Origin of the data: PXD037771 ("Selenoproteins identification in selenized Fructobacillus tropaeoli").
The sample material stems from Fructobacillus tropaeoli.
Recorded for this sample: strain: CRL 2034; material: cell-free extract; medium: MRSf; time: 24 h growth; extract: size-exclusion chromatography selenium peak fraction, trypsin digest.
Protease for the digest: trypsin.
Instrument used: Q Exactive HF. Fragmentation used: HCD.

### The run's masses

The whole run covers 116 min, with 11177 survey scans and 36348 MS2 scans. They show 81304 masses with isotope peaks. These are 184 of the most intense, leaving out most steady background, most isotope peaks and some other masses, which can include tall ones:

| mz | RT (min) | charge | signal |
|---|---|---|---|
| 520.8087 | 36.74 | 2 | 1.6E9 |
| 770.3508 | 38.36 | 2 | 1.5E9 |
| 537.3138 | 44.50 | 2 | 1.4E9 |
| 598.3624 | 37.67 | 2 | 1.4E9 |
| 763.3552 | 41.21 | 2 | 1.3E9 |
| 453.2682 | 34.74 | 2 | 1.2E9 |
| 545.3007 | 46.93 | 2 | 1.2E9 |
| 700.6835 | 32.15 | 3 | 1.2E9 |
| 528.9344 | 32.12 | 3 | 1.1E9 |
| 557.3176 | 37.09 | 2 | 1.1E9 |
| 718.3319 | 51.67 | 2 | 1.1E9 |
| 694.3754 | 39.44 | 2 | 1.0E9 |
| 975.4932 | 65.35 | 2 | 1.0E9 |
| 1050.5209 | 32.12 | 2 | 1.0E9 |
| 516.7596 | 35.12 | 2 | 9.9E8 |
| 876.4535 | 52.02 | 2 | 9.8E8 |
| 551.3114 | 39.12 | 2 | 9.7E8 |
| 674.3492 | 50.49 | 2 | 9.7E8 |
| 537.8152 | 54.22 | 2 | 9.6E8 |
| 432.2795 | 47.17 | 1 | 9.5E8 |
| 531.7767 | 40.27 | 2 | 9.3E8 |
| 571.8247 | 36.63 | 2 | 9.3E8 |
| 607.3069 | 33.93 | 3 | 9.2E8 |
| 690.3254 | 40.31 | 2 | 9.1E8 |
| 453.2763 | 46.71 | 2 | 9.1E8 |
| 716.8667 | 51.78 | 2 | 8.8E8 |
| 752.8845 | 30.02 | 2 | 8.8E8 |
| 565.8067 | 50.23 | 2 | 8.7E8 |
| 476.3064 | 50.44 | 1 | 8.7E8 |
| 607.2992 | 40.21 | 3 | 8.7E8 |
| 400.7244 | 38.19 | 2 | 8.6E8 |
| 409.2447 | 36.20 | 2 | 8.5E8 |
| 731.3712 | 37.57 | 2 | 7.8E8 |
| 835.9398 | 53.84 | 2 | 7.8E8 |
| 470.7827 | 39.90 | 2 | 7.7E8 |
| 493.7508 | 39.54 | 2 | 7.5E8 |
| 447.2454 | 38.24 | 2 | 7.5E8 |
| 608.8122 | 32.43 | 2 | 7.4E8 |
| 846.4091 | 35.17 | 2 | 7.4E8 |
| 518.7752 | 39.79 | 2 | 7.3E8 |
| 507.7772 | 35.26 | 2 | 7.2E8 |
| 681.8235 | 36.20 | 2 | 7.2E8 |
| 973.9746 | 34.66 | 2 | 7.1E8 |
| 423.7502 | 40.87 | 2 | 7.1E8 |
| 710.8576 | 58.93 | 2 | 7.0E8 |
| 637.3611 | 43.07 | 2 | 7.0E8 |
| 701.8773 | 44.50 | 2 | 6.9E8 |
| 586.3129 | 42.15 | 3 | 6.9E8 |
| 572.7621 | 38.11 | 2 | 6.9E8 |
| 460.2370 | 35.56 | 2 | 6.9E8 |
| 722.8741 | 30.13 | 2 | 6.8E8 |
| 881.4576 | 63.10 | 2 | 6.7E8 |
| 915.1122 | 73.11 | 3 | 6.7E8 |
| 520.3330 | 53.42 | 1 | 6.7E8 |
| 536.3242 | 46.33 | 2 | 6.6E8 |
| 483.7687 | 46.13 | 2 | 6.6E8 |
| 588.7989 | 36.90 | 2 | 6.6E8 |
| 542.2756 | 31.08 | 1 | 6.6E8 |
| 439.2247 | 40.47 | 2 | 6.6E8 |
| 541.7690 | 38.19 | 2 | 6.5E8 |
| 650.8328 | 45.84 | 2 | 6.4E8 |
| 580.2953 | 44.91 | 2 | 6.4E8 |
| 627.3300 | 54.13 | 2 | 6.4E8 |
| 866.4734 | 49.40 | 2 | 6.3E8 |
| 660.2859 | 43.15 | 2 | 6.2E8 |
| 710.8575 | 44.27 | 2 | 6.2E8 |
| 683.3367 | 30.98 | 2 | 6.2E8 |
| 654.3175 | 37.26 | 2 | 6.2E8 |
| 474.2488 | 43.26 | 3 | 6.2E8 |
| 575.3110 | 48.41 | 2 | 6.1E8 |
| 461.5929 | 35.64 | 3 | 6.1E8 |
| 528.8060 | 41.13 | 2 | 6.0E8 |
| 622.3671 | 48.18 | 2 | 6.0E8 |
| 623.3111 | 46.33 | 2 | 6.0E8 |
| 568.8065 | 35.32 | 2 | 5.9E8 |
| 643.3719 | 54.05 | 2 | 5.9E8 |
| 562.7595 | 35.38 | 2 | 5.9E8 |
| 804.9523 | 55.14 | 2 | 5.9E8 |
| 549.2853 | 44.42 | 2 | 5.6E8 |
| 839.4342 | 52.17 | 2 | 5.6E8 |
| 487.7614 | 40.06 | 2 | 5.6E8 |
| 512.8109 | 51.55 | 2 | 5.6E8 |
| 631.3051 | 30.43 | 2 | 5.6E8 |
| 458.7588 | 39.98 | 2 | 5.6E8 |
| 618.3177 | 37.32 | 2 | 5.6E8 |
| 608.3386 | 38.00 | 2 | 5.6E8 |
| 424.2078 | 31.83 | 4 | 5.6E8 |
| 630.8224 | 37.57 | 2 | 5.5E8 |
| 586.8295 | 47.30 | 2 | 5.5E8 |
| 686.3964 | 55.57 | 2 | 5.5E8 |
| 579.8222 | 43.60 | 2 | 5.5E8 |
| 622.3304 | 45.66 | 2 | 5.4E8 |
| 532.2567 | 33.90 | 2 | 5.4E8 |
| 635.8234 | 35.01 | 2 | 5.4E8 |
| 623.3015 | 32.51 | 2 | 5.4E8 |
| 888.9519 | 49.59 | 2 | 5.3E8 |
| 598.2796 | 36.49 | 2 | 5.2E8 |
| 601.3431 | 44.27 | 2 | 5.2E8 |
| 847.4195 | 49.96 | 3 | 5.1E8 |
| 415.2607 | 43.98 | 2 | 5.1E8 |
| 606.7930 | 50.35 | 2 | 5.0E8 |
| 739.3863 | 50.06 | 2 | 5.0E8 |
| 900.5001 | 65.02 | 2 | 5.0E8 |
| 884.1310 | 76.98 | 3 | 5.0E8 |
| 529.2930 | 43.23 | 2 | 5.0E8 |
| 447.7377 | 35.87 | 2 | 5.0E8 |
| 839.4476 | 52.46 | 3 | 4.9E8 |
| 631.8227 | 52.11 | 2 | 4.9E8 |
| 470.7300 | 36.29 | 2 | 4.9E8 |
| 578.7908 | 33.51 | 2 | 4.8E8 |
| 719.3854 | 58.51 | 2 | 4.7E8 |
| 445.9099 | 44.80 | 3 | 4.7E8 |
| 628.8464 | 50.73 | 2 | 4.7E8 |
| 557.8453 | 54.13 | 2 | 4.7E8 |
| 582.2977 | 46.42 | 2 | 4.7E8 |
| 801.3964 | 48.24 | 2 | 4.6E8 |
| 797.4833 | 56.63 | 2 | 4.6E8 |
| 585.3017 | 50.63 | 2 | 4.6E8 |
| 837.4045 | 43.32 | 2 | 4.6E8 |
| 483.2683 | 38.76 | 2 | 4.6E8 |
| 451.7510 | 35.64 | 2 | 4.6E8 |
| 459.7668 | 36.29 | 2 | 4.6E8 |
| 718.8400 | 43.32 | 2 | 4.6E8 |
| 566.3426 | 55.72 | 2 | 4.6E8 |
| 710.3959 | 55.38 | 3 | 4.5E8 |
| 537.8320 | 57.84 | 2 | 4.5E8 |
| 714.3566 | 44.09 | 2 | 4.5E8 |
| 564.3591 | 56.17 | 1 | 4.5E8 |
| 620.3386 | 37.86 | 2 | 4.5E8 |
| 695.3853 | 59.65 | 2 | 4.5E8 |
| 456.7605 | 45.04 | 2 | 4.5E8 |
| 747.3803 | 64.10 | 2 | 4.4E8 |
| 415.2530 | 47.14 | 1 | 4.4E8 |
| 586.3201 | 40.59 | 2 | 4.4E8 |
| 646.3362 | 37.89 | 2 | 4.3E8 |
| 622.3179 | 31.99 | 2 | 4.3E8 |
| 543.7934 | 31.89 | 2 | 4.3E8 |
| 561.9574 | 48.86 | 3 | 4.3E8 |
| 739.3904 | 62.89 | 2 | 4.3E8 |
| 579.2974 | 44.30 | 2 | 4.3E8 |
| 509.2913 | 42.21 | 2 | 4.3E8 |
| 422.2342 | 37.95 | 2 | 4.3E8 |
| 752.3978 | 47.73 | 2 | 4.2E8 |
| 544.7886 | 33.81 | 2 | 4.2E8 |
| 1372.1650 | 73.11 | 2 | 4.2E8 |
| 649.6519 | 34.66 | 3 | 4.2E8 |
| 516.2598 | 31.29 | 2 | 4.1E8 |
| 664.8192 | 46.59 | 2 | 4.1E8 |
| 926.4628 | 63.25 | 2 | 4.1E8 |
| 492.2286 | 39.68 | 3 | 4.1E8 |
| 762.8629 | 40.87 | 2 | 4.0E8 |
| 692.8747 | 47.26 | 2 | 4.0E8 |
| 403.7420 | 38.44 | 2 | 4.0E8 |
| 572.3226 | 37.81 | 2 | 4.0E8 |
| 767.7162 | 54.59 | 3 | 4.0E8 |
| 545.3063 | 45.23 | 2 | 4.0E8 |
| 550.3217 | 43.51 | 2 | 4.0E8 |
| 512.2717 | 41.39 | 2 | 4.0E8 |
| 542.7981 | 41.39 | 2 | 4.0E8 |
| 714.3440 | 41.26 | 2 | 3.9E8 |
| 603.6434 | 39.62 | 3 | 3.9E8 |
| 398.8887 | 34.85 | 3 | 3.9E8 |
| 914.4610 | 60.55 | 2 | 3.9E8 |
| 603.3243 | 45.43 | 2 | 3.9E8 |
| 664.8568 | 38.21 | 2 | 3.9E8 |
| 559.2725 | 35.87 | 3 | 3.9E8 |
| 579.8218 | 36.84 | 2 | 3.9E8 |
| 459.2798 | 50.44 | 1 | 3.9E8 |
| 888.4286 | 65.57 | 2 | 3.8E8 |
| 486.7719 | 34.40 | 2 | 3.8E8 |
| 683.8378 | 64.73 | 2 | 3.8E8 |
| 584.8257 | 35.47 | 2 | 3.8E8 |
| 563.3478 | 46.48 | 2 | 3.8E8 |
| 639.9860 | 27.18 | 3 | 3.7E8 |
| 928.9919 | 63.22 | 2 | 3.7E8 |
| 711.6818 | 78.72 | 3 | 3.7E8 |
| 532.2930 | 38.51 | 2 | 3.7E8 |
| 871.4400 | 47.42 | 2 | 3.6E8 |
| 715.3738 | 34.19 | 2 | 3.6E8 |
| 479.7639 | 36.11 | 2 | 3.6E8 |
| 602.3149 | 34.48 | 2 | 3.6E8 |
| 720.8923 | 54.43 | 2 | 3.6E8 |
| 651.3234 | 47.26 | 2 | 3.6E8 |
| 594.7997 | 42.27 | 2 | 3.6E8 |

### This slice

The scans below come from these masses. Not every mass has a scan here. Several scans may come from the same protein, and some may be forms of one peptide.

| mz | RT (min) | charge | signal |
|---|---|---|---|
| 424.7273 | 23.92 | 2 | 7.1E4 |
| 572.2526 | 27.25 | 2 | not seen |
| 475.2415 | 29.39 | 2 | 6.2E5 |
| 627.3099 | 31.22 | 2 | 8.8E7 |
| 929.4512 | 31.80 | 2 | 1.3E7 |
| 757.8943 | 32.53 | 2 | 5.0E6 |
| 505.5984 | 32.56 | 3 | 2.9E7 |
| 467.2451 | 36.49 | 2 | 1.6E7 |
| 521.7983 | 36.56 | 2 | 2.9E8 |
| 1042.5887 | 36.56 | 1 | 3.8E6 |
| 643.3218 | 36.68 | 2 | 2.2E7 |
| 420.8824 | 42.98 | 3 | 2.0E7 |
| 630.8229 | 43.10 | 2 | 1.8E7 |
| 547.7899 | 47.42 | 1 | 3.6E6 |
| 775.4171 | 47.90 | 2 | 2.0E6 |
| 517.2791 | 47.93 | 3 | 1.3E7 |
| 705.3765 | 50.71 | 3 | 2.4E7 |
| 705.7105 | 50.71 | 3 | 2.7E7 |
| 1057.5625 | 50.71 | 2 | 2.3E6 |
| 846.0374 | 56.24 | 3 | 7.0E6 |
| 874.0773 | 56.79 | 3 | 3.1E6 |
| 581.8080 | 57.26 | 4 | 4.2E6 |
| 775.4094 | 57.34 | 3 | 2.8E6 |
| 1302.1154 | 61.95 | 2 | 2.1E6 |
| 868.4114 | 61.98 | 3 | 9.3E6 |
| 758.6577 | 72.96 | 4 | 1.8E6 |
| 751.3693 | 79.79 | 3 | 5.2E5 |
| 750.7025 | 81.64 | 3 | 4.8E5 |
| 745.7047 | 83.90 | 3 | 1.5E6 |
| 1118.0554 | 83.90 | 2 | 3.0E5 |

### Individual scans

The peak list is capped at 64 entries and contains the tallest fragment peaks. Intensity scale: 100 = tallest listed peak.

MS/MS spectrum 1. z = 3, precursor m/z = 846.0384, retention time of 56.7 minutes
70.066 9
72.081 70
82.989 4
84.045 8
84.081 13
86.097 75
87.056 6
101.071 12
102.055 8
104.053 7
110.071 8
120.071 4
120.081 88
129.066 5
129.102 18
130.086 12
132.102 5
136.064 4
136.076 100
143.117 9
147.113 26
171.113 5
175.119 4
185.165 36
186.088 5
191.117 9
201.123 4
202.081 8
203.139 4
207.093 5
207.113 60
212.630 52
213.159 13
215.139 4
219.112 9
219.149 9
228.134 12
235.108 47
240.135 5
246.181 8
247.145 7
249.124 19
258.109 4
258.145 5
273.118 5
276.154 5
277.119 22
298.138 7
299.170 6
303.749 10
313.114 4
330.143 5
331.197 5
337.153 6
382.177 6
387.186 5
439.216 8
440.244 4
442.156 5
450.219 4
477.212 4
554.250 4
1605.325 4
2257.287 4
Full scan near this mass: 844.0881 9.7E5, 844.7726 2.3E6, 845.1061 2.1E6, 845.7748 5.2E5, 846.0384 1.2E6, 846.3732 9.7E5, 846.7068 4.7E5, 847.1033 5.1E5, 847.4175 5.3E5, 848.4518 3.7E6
Rank 1: YAFEESNQEMLLQHFDDYEK
Chance of being right: 0.90
Other possibilities: n/a
Fragment matches: imm E-H2O = 84.045; imm K-NH3 = 84.081; imm L/I = 86.097; imm N = 87.056; imm Q = 101.071; imm E = 102.055; imm M = 104.053; imm H = 110.071; imm F = 120.081; y1-H2O = 129.102; y1-NH3 = 130.086; imm Y = 136.076; y1 = 147.113; internal-AF-CO = 191.117; internal-SN = 202.081; a2 = 207.113; internal-AF = 219.112; b2 = 235.108; internal-FE-CO = 249.124; internal-QE = 258.109; y2-H2O = 258.145; y2 = 276.154; internal-FE = 277.119; internal-SNQ = 330.143; b3 = 382.177; y3 = 439.216; y7++ = 477.212; y4 = 554.250

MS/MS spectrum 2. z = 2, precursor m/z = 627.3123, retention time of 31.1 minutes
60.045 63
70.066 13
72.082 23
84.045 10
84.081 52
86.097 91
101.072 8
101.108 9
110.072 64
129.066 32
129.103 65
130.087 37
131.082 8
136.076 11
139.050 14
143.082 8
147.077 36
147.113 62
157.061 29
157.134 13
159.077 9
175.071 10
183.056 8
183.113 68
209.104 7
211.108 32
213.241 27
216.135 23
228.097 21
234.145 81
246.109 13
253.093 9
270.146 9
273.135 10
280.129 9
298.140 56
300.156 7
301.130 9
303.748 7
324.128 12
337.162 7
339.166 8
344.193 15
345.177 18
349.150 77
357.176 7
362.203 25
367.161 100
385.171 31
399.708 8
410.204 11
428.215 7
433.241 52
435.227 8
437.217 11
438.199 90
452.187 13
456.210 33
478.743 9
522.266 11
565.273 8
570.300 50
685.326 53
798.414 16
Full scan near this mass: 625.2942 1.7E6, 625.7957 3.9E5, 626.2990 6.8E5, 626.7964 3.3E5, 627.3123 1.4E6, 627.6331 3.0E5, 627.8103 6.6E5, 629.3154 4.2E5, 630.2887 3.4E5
Rank 1: [-17.0265]-QVSSAIDHAQSK
Chance of being right: 0.99
Other possibilities: n/a
Fragment matches: imm S = 60.045; imm V = 72.082; a1 = 84.045; imm K-NH3 = 84.081; imm L/I = 86.097; imm Q = 101.072; imm K = 101.108; imm H = 110.072; y1-H2O = 129.103; y1-NH3 = 130.087; internal-SA-CO = 131.082; internal-SS-CO = 147.077; y1 = 147.113; internal-SS-H2O = 157.061; internal-SA = 159.077; internal-SS = 175.071; a2 = 183.113; internal-HA = 209.104; b2 = 211.108; y2-H2O = 216.135; internal-SSA-H2O = 228.097; y2 = 234.145; internal-SSA = 246.109; internal-DH = 253.093; a3 = 270.146; b3-H2O = 280.129; b3 = 298.140; internal-AID = 300.156; internal-DHA = 324.128; internal-HAQ = 337.162; y3-H2O = 344.193; y3-NH3 = 345.177; a4 = 357.176; y3 = 362.203; b4-H2O = 367.161; b4 = 385.171; y7++ = 399.708; a5 = 428.215; y4 = 433.241; y8++ = 435.227; internal-AIDH = 437.217; b5-H2O = 438.199; internal-DHAQ = 452.187; b5 = 456.210; y9++ = 478.743; y10++ = 522.266; y5 = 570.300; y6 = 685.326; y7 = 798.414

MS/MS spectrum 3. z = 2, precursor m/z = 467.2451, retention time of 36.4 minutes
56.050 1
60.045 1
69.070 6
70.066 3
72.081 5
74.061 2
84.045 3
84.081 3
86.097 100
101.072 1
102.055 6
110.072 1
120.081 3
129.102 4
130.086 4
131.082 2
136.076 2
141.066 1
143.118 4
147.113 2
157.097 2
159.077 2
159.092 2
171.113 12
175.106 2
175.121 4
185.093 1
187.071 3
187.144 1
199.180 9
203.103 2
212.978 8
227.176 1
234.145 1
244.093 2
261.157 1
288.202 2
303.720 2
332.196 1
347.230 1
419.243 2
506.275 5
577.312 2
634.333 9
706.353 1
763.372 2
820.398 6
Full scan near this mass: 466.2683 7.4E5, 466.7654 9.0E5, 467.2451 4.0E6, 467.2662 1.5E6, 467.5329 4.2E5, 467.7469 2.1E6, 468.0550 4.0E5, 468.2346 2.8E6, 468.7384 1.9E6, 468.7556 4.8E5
Rank 1: IGEGASMLR
Chance of being right: 0.99
Other possibilities: n/a
Fragment matches: imm S = 60.045; imm E-H2O = 84.045; imm L/I = 86.097; imm E = 102.055; internal-AS-CO = 131.082; internal-AS-H2O = 141.066; a2 = 143.118; internal-AS = 159.077; b2 = 171.113; y1 = 175.121; internal-GE = 187.071; internal-GEG = 244.093; y2 = 288.202; y3 = 419.243; y4 = 506.275; y5 = 577.312; y6 = 634.333; y7 = 763.372; y8 = 820.398

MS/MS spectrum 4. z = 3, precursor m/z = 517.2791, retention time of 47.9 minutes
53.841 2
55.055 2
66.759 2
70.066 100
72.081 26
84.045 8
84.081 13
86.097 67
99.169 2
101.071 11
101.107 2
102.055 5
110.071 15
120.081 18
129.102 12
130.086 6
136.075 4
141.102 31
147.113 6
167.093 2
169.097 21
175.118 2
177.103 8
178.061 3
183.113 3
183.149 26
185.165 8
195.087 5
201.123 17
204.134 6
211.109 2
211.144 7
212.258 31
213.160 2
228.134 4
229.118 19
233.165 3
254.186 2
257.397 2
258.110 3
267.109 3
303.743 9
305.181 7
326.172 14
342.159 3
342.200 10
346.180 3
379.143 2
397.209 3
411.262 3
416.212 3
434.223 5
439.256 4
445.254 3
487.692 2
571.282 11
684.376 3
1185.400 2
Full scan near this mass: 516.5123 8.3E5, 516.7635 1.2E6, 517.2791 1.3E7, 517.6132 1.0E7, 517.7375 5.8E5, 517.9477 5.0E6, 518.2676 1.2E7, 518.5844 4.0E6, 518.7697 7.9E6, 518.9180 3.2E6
Rank 1: APLDLVQEIHETGK
Chance of being right: 0.99
Other possibilities: n/a
Fragment matches: imm P = 70.066; imm V = 72.081; imm E-H2O = 84.045; imm K-NH3 = 84.081; imm L/I = 86.097; imm Q = 101.071; imm K = 101.107; imm E = 102.055; imm H = 110.071; y1-H2O = 129.102; y1-NH3 = 130.086; a2 = 141.102; y1 = 147.113; b2 = 169.097; internal-PL-CO = 183.149; internal-LV-CO = 185.165; internal-LD-CO = 201.123; y2 = 204.134; internal-PL = 211.144; internal-LV = 213.160; internal-VQ = 228.134; internal-LD = 229.118; a3 = 254.186; internal-QE = 258.110; internal-HE = 267.109; y3 = 305.181; internal-PLD = 326.172; internal-LDL = 342.200; b4 = 397.209; y4-H2O = 416.212; y4 = 434.223; internal-PLDL = 439.256; y5 = 571.282

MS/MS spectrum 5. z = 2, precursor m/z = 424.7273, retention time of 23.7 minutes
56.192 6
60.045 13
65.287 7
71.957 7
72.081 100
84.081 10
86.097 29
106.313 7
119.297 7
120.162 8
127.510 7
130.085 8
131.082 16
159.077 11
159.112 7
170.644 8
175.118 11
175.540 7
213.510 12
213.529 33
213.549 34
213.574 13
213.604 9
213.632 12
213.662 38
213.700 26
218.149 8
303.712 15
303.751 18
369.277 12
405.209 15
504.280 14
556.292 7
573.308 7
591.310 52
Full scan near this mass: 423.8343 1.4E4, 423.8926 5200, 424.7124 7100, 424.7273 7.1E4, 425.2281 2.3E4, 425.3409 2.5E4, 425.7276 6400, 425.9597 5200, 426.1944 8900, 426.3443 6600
Rank 1: GTVSVTER
Chance of being right: 0.99
Other possibilities: n/a
Fragment matches: imm S = 60.045; imm V = 72.081; a2 = 131.082; b2 = 159.077; y1 = 175.118; y3 = 405.209; y4 = 504.280; y5 = 591.310

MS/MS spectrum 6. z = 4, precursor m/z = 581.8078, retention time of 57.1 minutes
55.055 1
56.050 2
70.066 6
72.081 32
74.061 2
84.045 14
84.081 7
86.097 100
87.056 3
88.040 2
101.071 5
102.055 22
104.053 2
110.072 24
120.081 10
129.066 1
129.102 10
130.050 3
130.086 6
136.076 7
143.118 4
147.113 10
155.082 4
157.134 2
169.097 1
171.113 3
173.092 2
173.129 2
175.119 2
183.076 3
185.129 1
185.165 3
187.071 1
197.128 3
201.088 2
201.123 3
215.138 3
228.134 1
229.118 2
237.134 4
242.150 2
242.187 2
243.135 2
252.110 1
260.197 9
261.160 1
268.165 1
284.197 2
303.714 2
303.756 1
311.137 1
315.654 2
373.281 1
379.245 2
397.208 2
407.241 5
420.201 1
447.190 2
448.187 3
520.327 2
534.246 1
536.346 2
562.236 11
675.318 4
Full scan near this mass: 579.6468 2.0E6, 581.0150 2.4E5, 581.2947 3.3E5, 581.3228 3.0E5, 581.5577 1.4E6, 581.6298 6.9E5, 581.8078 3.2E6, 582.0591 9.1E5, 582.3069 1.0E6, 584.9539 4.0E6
Rank 1: EAQHNLELGLVHPAYDYILK selected as M+1
Chance of being right: 0.85
Other possibilities: n/a
Fragment matches: imm P = 70.066; imm V = 72.081; y1++ = 74.061; imm E-H2O = 84.045; imm K-NH3 = 84.081; imm L/I = 86.097; imm N = 87.056; imm D = 88.040; imm Q = 101.071; a1 = 102.055; imm H = 110.072; y1-H2O = 129.102; y1-NH3 = 130.086; imm Y = 136.076; internal-LG-CO = 143.118; y1 = 147.113; internal-PA = 169.097; internal-LG = 171.113; a2 = 173.092; b2-H2O = 183.076; b2 = 201.088; internal-LE-CO = 215.138; internal-NL = 228.134; internal-VH = 237.134; y2-H2O = 242.187; internal-LE = 243.135; internal-HN = 252.110; y2 = 260.197; internal-LGL = 284.197; b3-H2O = 311.137; y3 = 373.281; internal-GLVH = 407.241; internal-PAYD = 447.190; b4-H2O = 448.187; y4 = 536.346; b5-H2O = 562.236; b6-H2O = 675.318

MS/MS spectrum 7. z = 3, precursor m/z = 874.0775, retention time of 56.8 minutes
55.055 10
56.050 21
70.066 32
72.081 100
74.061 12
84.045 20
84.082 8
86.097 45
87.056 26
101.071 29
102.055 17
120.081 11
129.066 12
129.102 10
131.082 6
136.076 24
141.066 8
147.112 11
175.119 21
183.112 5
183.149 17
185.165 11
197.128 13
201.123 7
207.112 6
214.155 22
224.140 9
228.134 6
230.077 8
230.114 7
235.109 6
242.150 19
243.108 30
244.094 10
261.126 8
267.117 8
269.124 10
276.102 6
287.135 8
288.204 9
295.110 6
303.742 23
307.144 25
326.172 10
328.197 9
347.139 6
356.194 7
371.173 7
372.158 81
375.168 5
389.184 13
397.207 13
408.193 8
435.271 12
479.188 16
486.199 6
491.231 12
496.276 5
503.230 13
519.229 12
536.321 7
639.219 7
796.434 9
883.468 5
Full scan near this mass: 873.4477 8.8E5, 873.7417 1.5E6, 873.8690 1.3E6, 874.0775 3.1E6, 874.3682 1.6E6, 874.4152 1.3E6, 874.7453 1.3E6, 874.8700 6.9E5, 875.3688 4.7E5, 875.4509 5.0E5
Rank 1: GANLM[+15.9949]QAYDNEVGAGTQSPYTFLR selected as M+1
Chance of being right: 0.90
Other possibilities: n/a
Fragment matches: imm P = 70.066; imm V = 72.081; imm T = 74.061; imm E-H2O = 84.045; imm L/I = 86.097; imm N = 87.056; a2 = 101.071; imm E = 102.055; imm F = 120.081; b2 = 129.066; imm Y = 136.076; y1 = 175.119; internal-VGA = 228.134; internal-AGT = 230.114; b3 = 243.108; internal-GTQ-H2O = 269.124; internal-GTQ = 287.135; y2 = 288.204; a4 = 328.197; internal-M[+15.9949]QA = 347.139; b4 = 356.194; internal-NLM[+15.9949] = 375.168; internal-LM[+15.9949]Q = 389.184; y3 = 435.271; b5-NH3 = 486.199; b5 = 503.230; y4 = 536.321; y6 = 796.434; y7 = 883.468

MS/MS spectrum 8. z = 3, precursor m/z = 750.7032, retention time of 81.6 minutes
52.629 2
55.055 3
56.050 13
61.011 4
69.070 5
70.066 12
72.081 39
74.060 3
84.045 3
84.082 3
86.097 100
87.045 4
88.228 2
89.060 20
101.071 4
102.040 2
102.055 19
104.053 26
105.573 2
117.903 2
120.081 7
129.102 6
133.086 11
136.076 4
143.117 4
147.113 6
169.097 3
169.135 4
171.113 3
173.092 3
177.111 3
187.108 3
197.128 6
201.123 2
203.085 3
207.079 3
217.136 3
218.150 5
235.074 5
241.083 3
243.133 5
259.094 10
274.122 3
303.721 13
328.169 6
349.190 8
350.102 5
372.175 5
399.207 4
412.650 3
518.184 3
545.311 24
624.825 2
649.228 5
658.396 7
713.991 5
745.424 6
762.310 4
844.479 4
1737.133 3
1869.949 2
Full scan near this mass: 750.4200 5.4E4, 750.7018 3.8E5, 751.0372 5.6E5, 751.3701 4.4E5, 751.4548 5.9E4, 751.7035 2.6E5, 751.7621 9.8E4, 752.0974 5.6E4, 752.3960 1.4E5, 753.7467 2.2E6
Rank 1: M[+15.9949]SDPAMIEEIMAAVSIPVMAK
Chance of being right: 0.99
Other possibilities: n/a
Fragment matches: imm P = 70.066; imm V = 72.081; y1++ = 74.060; imm E-H2O = 84.045; imm K-NH3 = 84.082; imm L/I = 86.097; imm E = 102.055; imm M = 104.053; y1-H2O = 129.102; internal-AV-CO = 143.117; y1 = 147.113; internal-PA = 169.097; internal-PV-CO = 169.135; internal-AV = 171.113; internal-VS = 187.108; internal-PV = 197.128; y2-NH3 = 201.123; internal-AM = 203.085; a2 = 207.079; y2 = 218.150; b2 = 235.074; internal-EE-H2O = 241.083; internal-IE = 243.133; internal-EE = 259.094; internal-MAA = 274.122; internal-PVM = 328.169; y3 = 349.190; b3 = 350.102; internal-IEE = 372.175; internal-PVMA = 399.207; b5 = 518.184; y5 = 545.311; b6 = 649.228; y6 = 658.396; y7 = 745.424; b7 = 762.310

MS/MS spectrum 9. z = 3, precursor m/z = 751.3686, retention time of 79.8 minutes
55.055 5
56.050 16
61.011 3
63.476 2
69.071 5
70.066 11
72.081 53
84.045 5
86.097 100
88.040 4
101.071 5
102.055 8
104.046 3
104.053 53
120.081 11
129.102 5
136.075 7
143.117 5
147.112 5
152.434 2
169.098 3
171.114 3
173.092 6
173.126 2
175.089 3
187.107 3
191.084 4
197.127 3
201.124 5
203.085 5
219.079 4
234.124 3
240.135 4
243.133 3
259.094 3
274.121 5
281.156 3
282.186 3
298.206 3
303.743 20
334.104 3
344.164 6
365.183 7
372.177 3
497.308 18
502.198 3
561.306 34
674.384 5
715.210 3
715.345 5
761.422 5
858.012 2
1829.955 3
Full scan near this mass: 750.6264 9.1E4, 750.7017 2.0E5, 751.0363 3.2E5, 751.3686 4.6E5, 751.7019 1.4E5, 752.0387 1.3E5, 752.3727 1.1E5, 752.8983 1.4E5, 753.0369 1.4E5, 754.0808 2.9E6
Rank 1: MSDPAMIEEIMAAVSIPVM[+15.9949]AK selected as M+2
Chance of being right: 0.90
Other possibilities: n/a
Fragment matches: imm P = 70.066; imm V = 72.081; imm E-H2O = 84.045; imm L/I = 86.097; imm D = 88.040; imm E = 102.055; imm M = 104.053; y1-H2O = 129.102; internal-AV-CO = 143.117; y1 = 147.112; internal-PA = 169.098; internal-AV = 171.114; internal-AM-CO = 175.089; internal-VS = 187.107; a2 = 191.084; internal-PV = 197.127; y2-NH3 = 201.124; internal-AM = 203.085; b2 = 219.079; internal-IE = 243.133; internal-EE = 259.094; internal-MAA = 274.121; y5++ = 281.156; b3 = 334.104; internal-PVM[+15.9949] = 344.164; y3 = 365.183; internal-IEE = 372.177; y5-CH4SO = 497.308; b5 = 502.198; y5 = 561.306; y6 = 674.384; y7 = 761.422

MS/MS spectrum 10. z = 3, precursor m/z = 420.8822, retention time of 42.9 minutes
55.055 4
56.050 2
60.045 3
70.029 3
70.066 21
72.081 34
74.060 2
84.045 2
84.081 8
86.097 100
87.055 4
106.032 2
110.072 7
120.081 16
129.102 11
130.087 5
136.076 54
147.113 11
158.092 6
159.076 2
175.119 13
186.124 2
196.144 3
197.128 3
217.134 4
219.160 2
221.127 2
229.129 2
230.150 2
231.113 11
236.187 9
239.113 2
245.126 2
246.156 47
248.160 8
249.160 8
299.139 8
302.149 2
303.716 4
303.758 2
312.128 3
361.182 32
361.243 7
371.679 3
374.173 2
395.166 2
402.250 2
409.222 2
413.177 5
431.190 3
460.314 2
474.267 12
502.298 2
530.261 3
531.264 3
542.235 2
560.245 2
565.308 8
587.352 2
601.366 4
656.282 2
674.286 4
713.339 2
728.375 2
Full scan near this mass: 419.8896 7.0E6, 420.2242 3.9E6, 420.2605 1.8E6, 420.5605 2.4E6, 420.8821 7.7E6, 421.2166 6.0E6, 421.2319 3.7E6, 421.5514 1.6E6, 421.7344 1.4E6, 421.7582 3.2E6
Rank 1: SSHTFNLLDAR
Chance of being right: 0.99
Other possibilities: n/a
Fragment matches: a1 = 60.045; imm T = 74.060; imm L/I = 86.097; imm N = 87.055; imm H = 110.072; imm F = 120.081; y1-NH3 = 158.092; y1 = 175.119; y2-NH3 = 229.129; internal-HT = 239.113; y2 = 246.156; b3 = 312.128; y3 = 361.182; b4-H2O = 395.166; b4 = 413.177; y4 = 474.267; b5-H2O = 542.235; b5 = 560.245; y5 = 587.352; b6-H2O = 656.282; b6 = 674.286

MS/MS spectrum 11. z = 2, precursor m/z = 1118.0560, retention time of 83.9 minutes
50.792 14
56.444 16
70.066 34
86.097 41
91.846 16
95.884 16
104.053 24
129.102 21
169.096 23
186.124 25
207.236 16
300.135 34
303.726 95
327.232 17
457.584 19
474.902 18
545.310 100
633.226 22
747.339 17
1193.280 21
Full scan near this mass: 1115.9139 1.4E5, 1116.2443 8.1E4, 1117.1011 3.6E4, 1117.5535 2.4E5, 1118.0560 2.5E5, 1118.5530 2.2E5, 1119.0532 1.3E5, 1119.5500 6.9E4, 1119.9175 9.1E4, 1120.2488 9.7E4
Rank 1: MSDPAMIEEIMAAVSIPVMAK selected as M+1
Chance of being right: 0.60
Other possibilities: n/a
Fragment matches: imm P = 70.066; imm L/I = 86.097; imm M = 104.053; y1-H2O = 129.102; internal-PAM = 300.135; y5 = 545.310; b6 = 633.226

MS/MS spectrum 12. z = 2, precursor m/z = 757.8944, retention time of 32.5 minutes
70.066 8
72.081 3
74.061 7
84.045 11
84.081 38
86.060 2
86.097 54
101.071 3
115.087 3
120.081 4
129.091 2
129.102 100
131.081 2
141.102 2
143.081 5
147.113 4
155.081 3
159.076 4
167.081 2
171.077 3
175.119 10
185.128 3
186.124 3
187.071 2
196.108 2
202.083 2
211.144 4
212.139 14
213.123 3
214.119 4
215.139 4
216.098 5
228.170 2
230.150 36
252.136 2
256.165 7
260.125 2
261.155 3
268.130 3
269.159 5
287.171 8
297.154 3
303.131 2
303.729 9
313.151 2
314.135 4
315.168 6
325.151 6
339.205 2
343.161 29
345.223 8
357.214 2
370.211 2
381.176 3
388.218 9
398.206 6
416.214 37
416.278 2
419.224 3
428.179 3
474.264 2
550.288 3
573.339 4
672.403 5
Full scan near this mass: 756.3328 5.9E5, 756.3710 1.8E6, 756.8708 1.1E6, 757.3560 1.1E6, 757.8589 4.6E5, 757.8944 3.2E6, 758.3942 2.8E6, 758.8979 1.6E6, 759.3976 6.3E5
Rank 1: TKGEPGTGDVVEAVR
Chance of being right: 0.99
Other possibilities: n/a
Fragment matches: imm P = 70.066; imm V = 72.081; a1 = 74.061; imm E-H2O = 84.045; imm K-NH3 = 84.081; y1 = 175.119; b2-H2O = 212.139; b2-NH3 = 213.123; internal-GTG = 216.098; b2 = 230.150; b3-H2O = 269.159; b3 = 287.171; internal-KGE-H2O = 297.154; internal-PGTG = 313.151; internal-KGE = 315.168; y3 = 345.223; a4 = 388.218; b4-H2O = 398.206; b4 = 416.214; internal-PGTGD = 428.179; y4 = 474.264; y11++ = 550.288; y5 = 573.339; y6 = 672.403

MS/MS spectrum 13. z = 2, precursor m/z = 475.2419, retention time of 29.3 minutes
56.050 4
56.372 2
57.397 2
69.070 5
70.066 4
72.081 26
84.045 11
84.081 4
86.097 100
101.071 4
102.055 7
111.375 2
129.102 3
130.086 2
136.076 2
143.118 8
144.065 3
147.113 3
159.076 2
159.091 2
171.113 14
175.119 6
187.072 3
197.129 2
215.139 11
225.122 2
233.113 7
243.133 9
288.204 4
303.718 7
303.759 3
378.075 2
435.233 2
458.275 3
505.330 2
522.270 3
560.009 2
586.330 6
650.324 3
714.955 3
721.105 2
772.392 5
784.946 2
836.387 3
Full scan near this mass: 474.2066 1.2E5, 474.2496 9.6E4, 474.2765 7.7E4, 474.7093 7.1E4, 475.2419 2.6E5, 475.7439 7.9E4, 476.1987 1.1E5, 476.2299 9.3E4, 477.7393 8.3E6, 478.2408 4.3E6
Relative to scan 3, this peptide measures about 15.99 Da heavier. The peaks in common include scan 3's b2, y1 and y2. Shifted by that mass: scan 3's y3 to 435.233, y4 to 522.270, y6 to 650.324, y8 to 836.387.
Rank 1: IGEGASM[+15.9949]LR
Chance of being right: 0.99
Other possibilities: n/a
Fragment matches: imm E-H2O = 84.045; imm L/I = 86.097; imm E = 102.055; a2 = 143.118; internal-AS = 159.076; b2 = 171.113; y1 = 175.119; internal-GE = 187.072; y2 = 288.204; y3 = 435.233; y4 = 522.270; y6-CH4SO = 586.330; y6 = 650.324; y8-CH4SO = 772.392; y8 = 836.387

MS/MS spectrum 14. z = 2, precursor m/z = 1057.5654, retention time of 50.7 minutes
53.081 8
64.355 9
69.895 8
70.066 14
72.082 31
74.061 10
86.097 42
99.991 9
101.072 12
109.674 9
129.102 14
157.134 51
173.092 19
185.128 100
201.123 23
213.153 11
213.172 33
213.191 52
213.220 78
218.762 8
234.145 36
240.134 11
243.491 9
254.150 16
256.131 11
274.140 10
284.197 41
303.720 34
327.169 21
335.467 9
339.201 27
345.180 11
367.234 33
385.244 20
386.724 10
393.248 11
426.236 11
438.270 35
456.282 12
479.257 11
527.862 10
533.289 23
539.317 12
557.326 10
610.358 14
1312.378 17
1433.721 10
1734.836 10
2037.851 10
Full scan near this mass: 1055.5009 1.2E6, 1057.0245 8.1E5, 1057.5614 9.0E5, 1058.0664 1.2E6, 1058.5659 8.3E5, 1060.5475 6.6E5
Rank 1: AIVTATANPTDYHLIAEVSK
Chance of being right: 0.90
Other possibilities: n/a
Fragment matches: imm P = 70.066; imm V = 72.082; imm T = 74.061; imm L/I = 86.097; y1-H2O = 129.102; a2 = 157.134; internal-TA = 173.092; b2 = 185.128; internal-VT = 201.123; y2 = 234.145; internal-TAT-H2O = 256.131; internal-TAT = 274.140; b3 = 284.197; b4-H2O = 367.234; b4 = 385.244; b5-H2O = 438.270; b5 = 456.282; y5 = 533.289; b6-H2O = 539.317; b6 = 557.326; b7-H2O = 610.358

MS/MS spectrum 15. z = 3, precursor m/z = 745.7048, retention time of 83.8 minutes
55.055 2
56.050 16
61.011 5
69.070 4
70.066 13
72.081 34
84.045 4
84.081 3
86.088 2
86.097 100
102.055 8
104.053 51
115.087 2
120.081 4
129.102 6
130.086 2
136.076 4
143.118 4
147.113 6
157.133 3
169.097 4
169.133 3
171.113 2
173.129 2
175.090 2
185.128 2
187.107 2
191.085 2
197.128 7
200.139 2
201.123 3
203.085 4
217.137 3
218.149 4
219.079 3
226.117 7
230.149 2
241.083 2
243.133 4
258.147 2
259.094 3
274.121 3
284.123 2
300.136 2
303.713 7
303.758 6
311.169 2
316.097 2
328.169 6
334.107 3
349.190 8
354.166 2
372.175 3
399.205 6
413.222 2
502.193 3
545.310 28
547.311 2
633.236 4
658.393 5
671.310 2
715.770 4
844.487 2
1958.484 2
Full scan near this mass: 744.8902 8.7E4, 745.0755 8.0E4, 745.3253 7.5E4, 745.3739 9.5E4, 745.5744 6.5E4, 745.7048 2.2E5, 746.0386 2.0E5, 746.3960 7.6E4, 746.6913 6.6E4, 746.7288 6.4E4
Rank 1: MSDPAMIEEIMAAVSIPVMAK selected as M+1
Chance of being right: 0.99
Other possibilities: n/a
Fragment matches: imm P = 70.066; imm V = 72.081; imm E-H2O = 84.045; imm K-NH3 = 84.081; imm L/I = 86.097; imm E = 102.055; imm M = 104.053; y1-H2O = 129.102; y1-NH3 = 130.086; internal-AV-CO = 143.118; y1 = 147.113; internal-PA = 169.097; internal-PV-CO = 169.133; internal-AV = 171.113; internal-AM-CO = 175.090; internal-VS = 187.107; a2 = 191.085; internal-PV = 197.128; y2-H2O = 200.139; y2-NH3 = 201.123; internal-AM = 203.085; y2 = 218.149; b2 = 219.079; internal-EE-H2O = 241.083; internal-IE = 243.133; internal-AVS = 258.147; internal-EE = 259.094; internal-MAA = 274.121; internal-DPA = 284.123; internal-PAM = 300.136; b3-H2O = 316.097; internal-PVM = 328.169; b3 = 334.107; y3 = 349.190; internal-IEE-H2O = 354.166; internal-IEE = 372.175; internal-PVMA = 399.205; internal-PAMI = 413.222; b5 = 502.193; y5 = 545.310; b6 = 633.236; y6 = 658.393; internal-PAMIEE = 671.310; y8 = 844.487

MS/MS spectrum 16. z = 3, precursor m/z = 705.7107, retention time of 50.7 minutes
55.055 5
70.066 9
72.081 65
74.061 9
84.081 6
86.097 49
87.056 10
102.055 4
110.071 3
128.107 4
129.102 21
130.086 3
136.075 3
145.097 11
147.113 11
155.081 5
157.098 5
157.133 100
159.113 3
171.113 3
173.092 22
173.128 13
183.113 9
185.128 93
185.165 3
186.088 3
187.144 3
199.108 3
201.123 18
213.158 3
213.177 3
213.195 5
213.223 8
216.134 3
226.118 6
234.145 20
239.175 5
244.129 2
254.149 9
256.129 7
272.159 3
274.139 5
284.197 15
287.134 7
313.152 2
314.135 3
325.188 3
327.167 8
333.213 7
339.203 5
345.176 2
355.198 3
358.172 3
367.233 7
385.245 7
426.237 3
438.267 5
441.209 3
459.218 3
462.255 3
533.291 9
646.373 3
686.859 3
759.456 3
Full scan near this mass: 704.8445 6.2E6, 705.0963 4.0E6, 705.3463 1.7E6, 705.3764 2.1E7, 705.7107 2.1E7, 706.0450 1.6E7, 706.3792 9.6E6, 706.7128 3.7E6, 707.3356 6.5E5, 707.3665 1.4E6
Rank 1: AIVTATANPTDYHLIAEVSK selected as M+1
Chance of being right: 0.99
Other possibilities: n/a
Fragment matches: imm P = 70.066; imm V = 72.081; y1++ = 74.061; imm K-NH3 = 84.081; imm L/I = 86.097; imm N = 87.056; imm E = 102.055; imm H = 110.071; y1-H2O = 129.102; y1-NH3 = 130.086; imm Y = 136.075; internal-TA-CO = 145.097; y1 = 147.113; internal-TA-H2O = 155.081; a2 = 157.133; internal-PT-CO = 171.113; internal-TA = 173.092; internal-VT-CO = 173.128; internal-VT-H2O = 183.113; b2 = 185.128; internal-IV-CO = 185.165; internal-AN = 186.088; internal-PT = 199.108; internal-VT = 201.123; internal-IV = 213.158; y2-H2O = 216.134; internal-ATA-H2O = 226.118; y2 = 234.145; internal-ATA = 244.129; internal-VTA-H2O = 254.149; internal-TAT-H2O = 256.129; internal-VTA = 272.159; internal-TAT = 274.139; b3 = 284.197; internal-TAN = 287.134; internal-NPT = 313.152; internal-PTD = 314.135; y3 = 333.213; internal-TATA = 345.176; internal-ATAN = 358.172; b4-H2O = 367.233; b4 = 385.245; b5-H2O = 438.267; y4 = 462.255; y5 = 533.291; y6 = 646.373; y12++ = 686.859; y7 = 759.456

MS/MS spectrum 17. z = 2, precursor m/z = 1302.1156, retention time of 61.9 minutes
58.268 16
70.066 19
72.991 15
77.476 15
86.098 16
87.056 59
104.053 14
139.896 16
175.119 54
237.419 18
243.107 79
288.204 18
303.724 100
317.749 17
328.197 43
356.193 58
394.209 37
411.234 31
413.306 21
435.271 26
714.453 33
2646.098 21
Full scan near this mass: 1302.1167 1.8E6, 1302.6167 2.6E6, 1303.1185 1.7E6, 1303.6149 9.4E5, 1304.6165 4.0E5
Rank 1: GANLMQAYDNEVGAGTQSPYTFLR
Chance of being right: 0.60
Other possibilities: n/a
Fragment matches: imm P = 70.066; imm L/I = 86.098; imm N = 87.056; imm M = 104.053; y1 = 175.119; b3 = 243.107; y2 = 288.204; a4 = 328.197; b4 = 356.193; y3 = 435.271

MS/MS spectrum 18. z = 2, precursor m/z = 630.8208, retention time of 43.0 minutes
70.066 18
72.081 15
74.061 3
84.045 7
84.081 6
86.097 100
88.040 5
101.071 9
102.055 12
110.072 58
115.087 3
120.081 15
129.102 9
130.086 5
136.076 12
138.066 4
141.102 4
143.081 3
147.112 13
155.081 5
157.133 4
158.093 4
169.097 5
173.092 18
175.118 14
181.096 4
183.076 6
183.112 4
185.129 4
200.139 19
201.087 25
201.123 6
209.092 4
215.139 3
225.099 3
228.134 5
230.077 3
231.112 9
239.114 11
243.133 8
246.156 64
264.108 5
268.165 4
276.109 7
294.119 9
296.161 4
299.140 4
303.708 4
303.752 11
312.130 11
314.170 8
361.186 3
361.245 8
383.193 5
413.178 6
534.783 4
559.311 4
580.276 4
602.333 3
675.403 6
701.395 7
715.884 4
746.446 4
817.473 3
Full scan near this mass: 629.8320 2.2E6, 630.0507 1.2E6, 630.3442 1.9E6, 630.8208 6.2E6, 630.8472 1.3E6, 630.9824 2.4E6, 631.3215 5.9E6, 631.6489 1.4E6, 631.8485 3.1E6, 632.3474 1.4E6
Same neutral mass as scan 10, in a different charge state and at about the same time. Recurring here: scan 10's b3, b4, y1, y2 and y3.
Rank 1: SSHTFNLLDAR
Chance of being right: 0.99
Other possibilities: n/a
Fragment matches: imm T = 74.061; imm L/I = 86.097; imm D = 88.040; imm H = 110.072; imm F = 120.081; y1-NH3 = 158.093; y1 = 175.118; internal-NL-CO = 200.139; internal-SH = 225.099; internal-NL = 228.134; internal-HT = 239.114; y2 = 246.156; b3-H2O = 294.119; b3 = 312.130; y3 = 361.186; b4 = 413.178; y9-H2O++ = 534.783; y6 = 701.395
Likely co-fragmented peptide: EALEAAGASVTLK (2+), giving y1 = 147.112; b2 = 201.087; b3 = 314.170; y3 = 361.245; y7 = 675.403; y8 = 746.446; y9 = 817.473

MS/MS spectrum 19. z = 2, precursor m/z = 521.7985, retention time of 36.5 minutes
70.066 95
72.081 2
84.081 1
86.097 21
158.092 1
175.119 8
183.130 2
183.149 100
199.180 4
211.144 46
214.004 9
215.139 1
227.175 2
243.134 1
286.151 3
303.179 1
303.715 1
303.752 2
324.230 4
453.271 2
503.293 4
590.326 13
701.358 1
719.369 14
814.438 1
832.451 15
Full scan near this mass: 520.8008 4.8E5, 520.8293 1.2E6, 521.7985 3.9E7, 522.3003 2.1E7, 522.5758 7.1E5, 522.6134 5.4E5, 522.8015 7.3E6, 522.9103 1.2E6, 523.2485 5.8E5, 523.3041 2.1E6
Rank 1: PIIESSIQR
Chance of being right: 0.99
Other possibilities: n/a
Fragment matches: imm P = 70.066; imm L/I = 86.097; y1-NH3 = 158.092; y1 = 175.119; a2 = 183.149; internal-II-CO = 199.180; b2 = 211.144; internal-IE-CO = 215.139; internal-II = 227.175; internal-IE = 243.134; y2-NH3 = 286.151; y2 = 303.179; b3 = 324.230; b4 = 453.271; y4 = 503.293; y5 = 590.326; y6-H2O = 701.358; y6 = 719.369; y7-H2O = 814.438; y7 = 832.451

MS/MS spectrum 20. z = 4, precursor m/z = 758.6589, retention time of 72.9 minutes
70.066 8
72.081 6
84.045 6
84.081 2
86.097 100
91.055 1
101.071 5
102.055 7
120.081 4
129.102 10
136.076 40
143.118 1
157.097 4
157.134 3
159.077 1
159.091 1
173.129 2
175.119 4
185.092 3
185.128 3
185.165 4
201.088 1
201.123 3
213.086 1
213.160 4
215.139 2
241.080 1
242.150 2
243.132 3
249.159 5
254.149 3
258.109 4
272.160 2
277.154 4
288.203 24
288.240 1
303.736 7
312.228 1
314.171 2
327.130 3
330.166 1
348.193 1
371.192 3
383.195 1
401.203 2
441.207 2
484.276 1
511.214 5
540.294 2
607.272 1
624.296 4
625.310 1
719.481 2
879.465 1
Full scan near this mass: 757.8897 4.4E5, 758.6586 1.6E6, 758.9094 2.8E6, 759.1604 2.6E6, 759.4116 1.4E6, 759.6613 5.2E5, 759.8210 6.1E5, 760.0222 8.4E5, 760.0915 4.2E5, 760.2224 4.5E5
Rank 1: PSPDNIQELYLASLEALGIKPLEHDIR
Chance of being right: 0.90
Other possibilities: n/a
Fragment matches: imm P = 70.066; imm E-H2O = 84.045; imm K-NH3 = 84.081; imm L/I = 86.097; imm Q = 101.071; imm E = 102.055; imm Y = 136.076; a2 = 157.097; internal-LA-CO = 157.134; internal-AS = 159.077; internal-SL-CO = 173.129; y1 = 175.119; b2 = 185.092; internal-LA = 185.128; internal-EA = 201.088; internal-SL = 201.123; internal-PD = 213.086; internal-EL-CO = 215.139; internal-IQ = 242.150; internal-EL = 243.132; internal-LY-CO = 249.159; a3 = 254.149; internal-QE = 258.109; internal-LAS = 272.160; internal-LY = 277.154; y2 = 288.203; internal-LEA = 314.171; internal-PDN = 327.130; internal-SLE = 330.166; internal-YLA = 348.193; internal-IQE = 371.192; y6-NH3++ = 383.195; internal-ASLE = 401.203; internal-IQEL = 484.276; b5 = 511.214; b6-NH3 = 607.272; b6 = 624.296; y7 = 879.465

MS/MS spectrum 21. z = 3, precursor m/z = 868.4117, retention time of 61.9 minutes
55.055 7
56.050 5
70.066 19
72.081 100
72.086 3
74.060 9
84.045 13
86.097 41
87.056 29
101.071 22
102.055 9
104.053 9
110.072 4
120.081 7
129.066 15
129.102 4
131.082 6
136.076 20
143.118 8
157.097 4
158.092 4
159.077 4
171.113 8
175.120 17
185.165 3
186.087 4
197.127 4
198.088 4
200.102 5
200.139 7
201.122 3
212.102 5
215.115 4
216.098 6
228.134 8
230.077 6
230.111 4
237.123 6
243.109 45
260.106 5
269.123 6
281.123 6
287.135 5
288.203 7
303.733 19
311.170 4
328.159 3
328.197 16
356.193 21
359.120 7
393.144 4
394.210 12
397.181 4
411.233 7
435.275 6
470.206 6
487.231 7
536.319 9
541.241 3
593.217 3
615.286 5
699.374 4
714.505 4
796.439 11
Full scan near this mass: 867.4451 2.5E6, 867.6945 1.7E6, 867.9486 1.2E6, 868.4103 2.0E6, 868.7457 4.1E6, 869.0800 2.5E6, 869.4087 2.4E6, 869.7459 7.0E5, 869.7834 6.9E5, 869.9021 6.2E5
Rank 1: GANLMQAYDNEVGAGTQSPYTFLR
Chance of being right: 0.90
Other possibilities: n/a
Fragment matches: imm P = 70.066; imm V = 72.081; imm T = 74.060; imm E-H2O = 84.045; imm L/I = 86.097; imm N = 87.056; a2 = 101.071; imm E = 102.055; imm M = 104.053; imm F = 120.081; b2 = 129.066; internal-VG-CO = 129.102; internal-GT-CO = 131.082; imm Y = 136.076; internal-VG = 157.097; y1-NH3 = 158.092; internal-GT = 159.077; y1 = 175.120; internal-AN = 186.087; internal-QS-H2O = 198.088; internal-QA = 200.102; internal-NL-CO = 200.139; a3 = 215.115; internal-QS = 216.098; internal-NL = 228.134; internal-DN = 230.077; b3 = 243.109; internal-MQ = 260.106; internal-GTQ-H2O = 269.123; internal-GTQ = 287.135; y2 = 288.203; a4 = 328.197; b4 = 356.193; internal-DNE = 359.120; internal-YDN = 393.144; y3 = 435.275; b5-NH3 = 470.206; b5 = 487.231; y4 = 536.319; b6 = 615.286; y5 = 699.374; y6 = 796.439

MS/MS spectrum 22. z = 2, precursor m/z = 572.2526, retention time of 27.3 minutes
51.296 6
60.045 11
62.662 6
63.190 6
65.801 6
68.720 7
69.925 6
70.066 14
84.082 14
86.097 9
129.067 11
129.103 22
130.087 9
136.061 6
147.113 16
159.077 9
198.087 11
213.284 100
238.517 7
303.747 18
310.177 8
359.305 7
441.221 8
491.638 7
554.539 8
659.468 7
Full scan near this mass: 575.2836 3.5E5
Rank 1: AGSADTAEMYK
Chance of being right: 0.90
Other possibilities: n/a
Fragment matches: imm S = 60.045; imm K-NH3 = 84.082; b2 = 129.067; y1-H2O = 129.103; y1-NH3 = 130.087; y1 = 147.113; b3-H2O = 198.087; y2 = 310.177; y3 = 441.221

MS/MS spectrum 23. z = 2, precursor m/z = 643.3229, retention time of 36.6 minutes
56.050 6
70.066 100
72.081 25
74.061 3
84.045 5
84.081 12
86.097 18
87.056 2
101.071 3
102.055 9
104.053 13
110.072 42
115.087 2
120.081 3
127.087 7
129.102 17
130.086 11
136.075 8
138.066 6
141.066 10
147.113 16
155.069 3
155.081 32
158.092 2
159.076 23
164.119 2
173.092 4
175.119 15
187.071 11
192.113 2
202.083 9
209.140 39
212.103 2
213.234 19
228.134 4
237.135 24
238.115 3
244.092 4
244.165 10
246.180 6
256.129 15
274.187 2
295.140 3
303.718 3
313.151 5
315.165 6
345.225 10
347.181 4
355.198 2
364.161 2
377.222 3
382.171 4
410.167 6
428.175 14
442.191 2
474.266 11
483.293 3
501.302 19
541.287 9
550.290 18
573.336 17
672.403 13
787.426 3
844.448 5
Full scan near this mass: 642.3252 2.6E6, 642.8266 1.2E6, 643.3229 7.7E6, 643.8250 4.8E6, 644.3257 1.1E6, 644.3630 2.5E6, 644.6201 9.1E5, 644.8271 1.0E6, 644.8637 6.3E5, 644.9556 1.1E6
Relative to scan 12, this peptide measures about 229.14 Da lighter. The peaks in common include scan 12's y1, y3, y4, y5, y6 and y11++. Shifted by that mass: scan 12's b4 to 187.071 (b2 here).
Rank 1: GEPGTGDVVEAVR
Chance of being right: 0.99
Other possibilities: n/a
Fragment matches: imm P = 70.066; imm V = 72.081; imm T = 74.061; imm E-H2O = 84.045; imm E = 102.055; y1-NH3 = 158.092; a2 = 159.076; y1 = 175.119; b2 = 187.071; a3 = 256.129; y2 = 274.187; internal-PGTG = 313.151; y3 = 345.225; internal-PGTGD = 428.175; b5 = 442.191; y4 = 474.266; y11-H2O++ = 541.287; y11++ = 550.290; y5 = 573.336; y6 = 672.403; y7 = 787.426; y8 = 844.448

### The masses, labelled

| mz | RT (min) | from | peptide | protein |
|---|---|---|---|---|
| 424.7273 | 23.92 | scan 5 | GTVSVTER | glyQ |
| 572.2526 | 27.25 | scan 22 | AGSADTAEMYK | rpsT |
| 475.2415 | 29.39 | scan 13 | IGEGASM[+15.9949]LR | pdxS |
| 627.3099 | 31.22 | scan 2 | [-17.0265]-QVSSAIDHAQSK | rpsT |
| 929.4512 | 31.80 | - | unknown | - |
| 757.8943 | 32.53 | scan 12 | TKGEPGTGDVVEAVR | pdxS |
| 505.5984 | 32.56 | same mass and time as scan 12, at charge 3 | TKGEPGTGDVVEAVR | pdxS |
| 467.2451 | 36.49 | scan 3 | IGEGASMLR | pdxS |
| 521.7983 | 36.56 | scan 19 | PIIESSIQR | rpsT |
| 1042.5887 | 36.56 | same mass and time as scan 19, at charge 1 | PIIESSIQR | rpsT |
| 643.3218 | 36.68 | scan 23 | GEPGTGDVVEAVR | pdxS |
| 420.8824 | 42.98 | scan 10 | SSHTFNLLDAR | glyQ |
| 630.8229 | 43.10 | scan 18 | SSHTFNLLDAR | glyQ |
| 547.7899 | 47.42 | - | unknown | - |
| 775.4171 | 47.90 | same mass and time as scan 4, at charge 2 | APLDLVQEIHETGK | pdxS |
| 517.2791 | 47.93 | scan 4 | APLDLVQEIHETGK | pdxS |
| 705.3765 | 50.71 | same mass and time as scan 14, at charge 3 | AIVTATANPTDYHLIAEVSK | pdxS |
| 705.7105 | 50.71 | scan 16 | AIVTATANPTDYHLIAEVSK selected as M+1 | pdxS |
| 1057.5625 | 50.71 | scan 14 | AIVTATANPTDYHLIAEVSK | pdxS |
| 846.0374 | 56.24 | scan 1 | YAFEESNQEMLLQHFDDYEK | glyQ |
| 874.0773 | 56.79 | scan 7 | GANLM[+15.9949]QAYDNEVGAGTQSPYTFLR selected as M+1 | glyQ |
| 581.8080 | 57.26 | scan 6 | EAQHNLELGLVHPAYDYILK selected as M+1 | glyQ |
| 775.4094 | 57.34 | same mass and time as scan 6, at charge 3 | EAQHNLELGLVHPAYDYILK selected as M+1 | glyQ |
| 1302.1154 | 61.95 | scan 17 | GANLMQAYDNEVGAGTQSPYTFLR (uncertain) | glyQ, if the peptide is right |
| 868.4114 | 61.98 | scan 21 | GANLMQAYDNEVGAGTQSPYTFLR | glyQ |
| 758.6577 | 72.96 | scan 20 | PSPDNIQELYLASLEALGIKPLEHDIR | glyQ |
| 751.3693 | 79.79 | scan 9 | MSDPAMIEEIMAAVSIPVM[+15.9949]AK selected as M+2 | pdxS |
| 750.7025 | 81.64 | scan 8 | M[+15.9949]SDPAMIEEIMAAVSIPVMAK | pdxS |
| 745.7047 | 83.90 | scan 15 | MSDPAMIEEIMAAVSIPVMAK selected as M+1 | pdxS |
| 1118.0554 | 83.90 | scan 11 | MSDPAMIEEIMAAVSIPVMAK selected as M+1 (uncertain) | pdxS, if the peptide is right |

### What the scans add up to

- Scans 1, 5, 6, 7, 10, 18, 20 and 21: 6 peptides of Glycine--tRNA ligase alpha subunit (glyQ, A0A3F3H1P4). These scans cover residues 23-46, 88-114 and 204-262 of its 315 residues. Scan 17 may belong here too.
- Scans 2, 19 and 22: 3 peptides of Small ribosomal subunit protein bS20 (rpsT, A0A3F3H206). These scans cover residues 2-10 and 41-63 of its 83 residues.
- Scans 3, 4, 8, 9, 12, 13, 14, 15, 16 and 23: 6 peptides of Pyridoxal 5'-phosphate synthase subunit PdxS (pdxS, A0A3F3H112). These scans cover residues 61-81, 139-162, 191-204 and 250-269 of its 294 residues. Scan 11 may belong here too.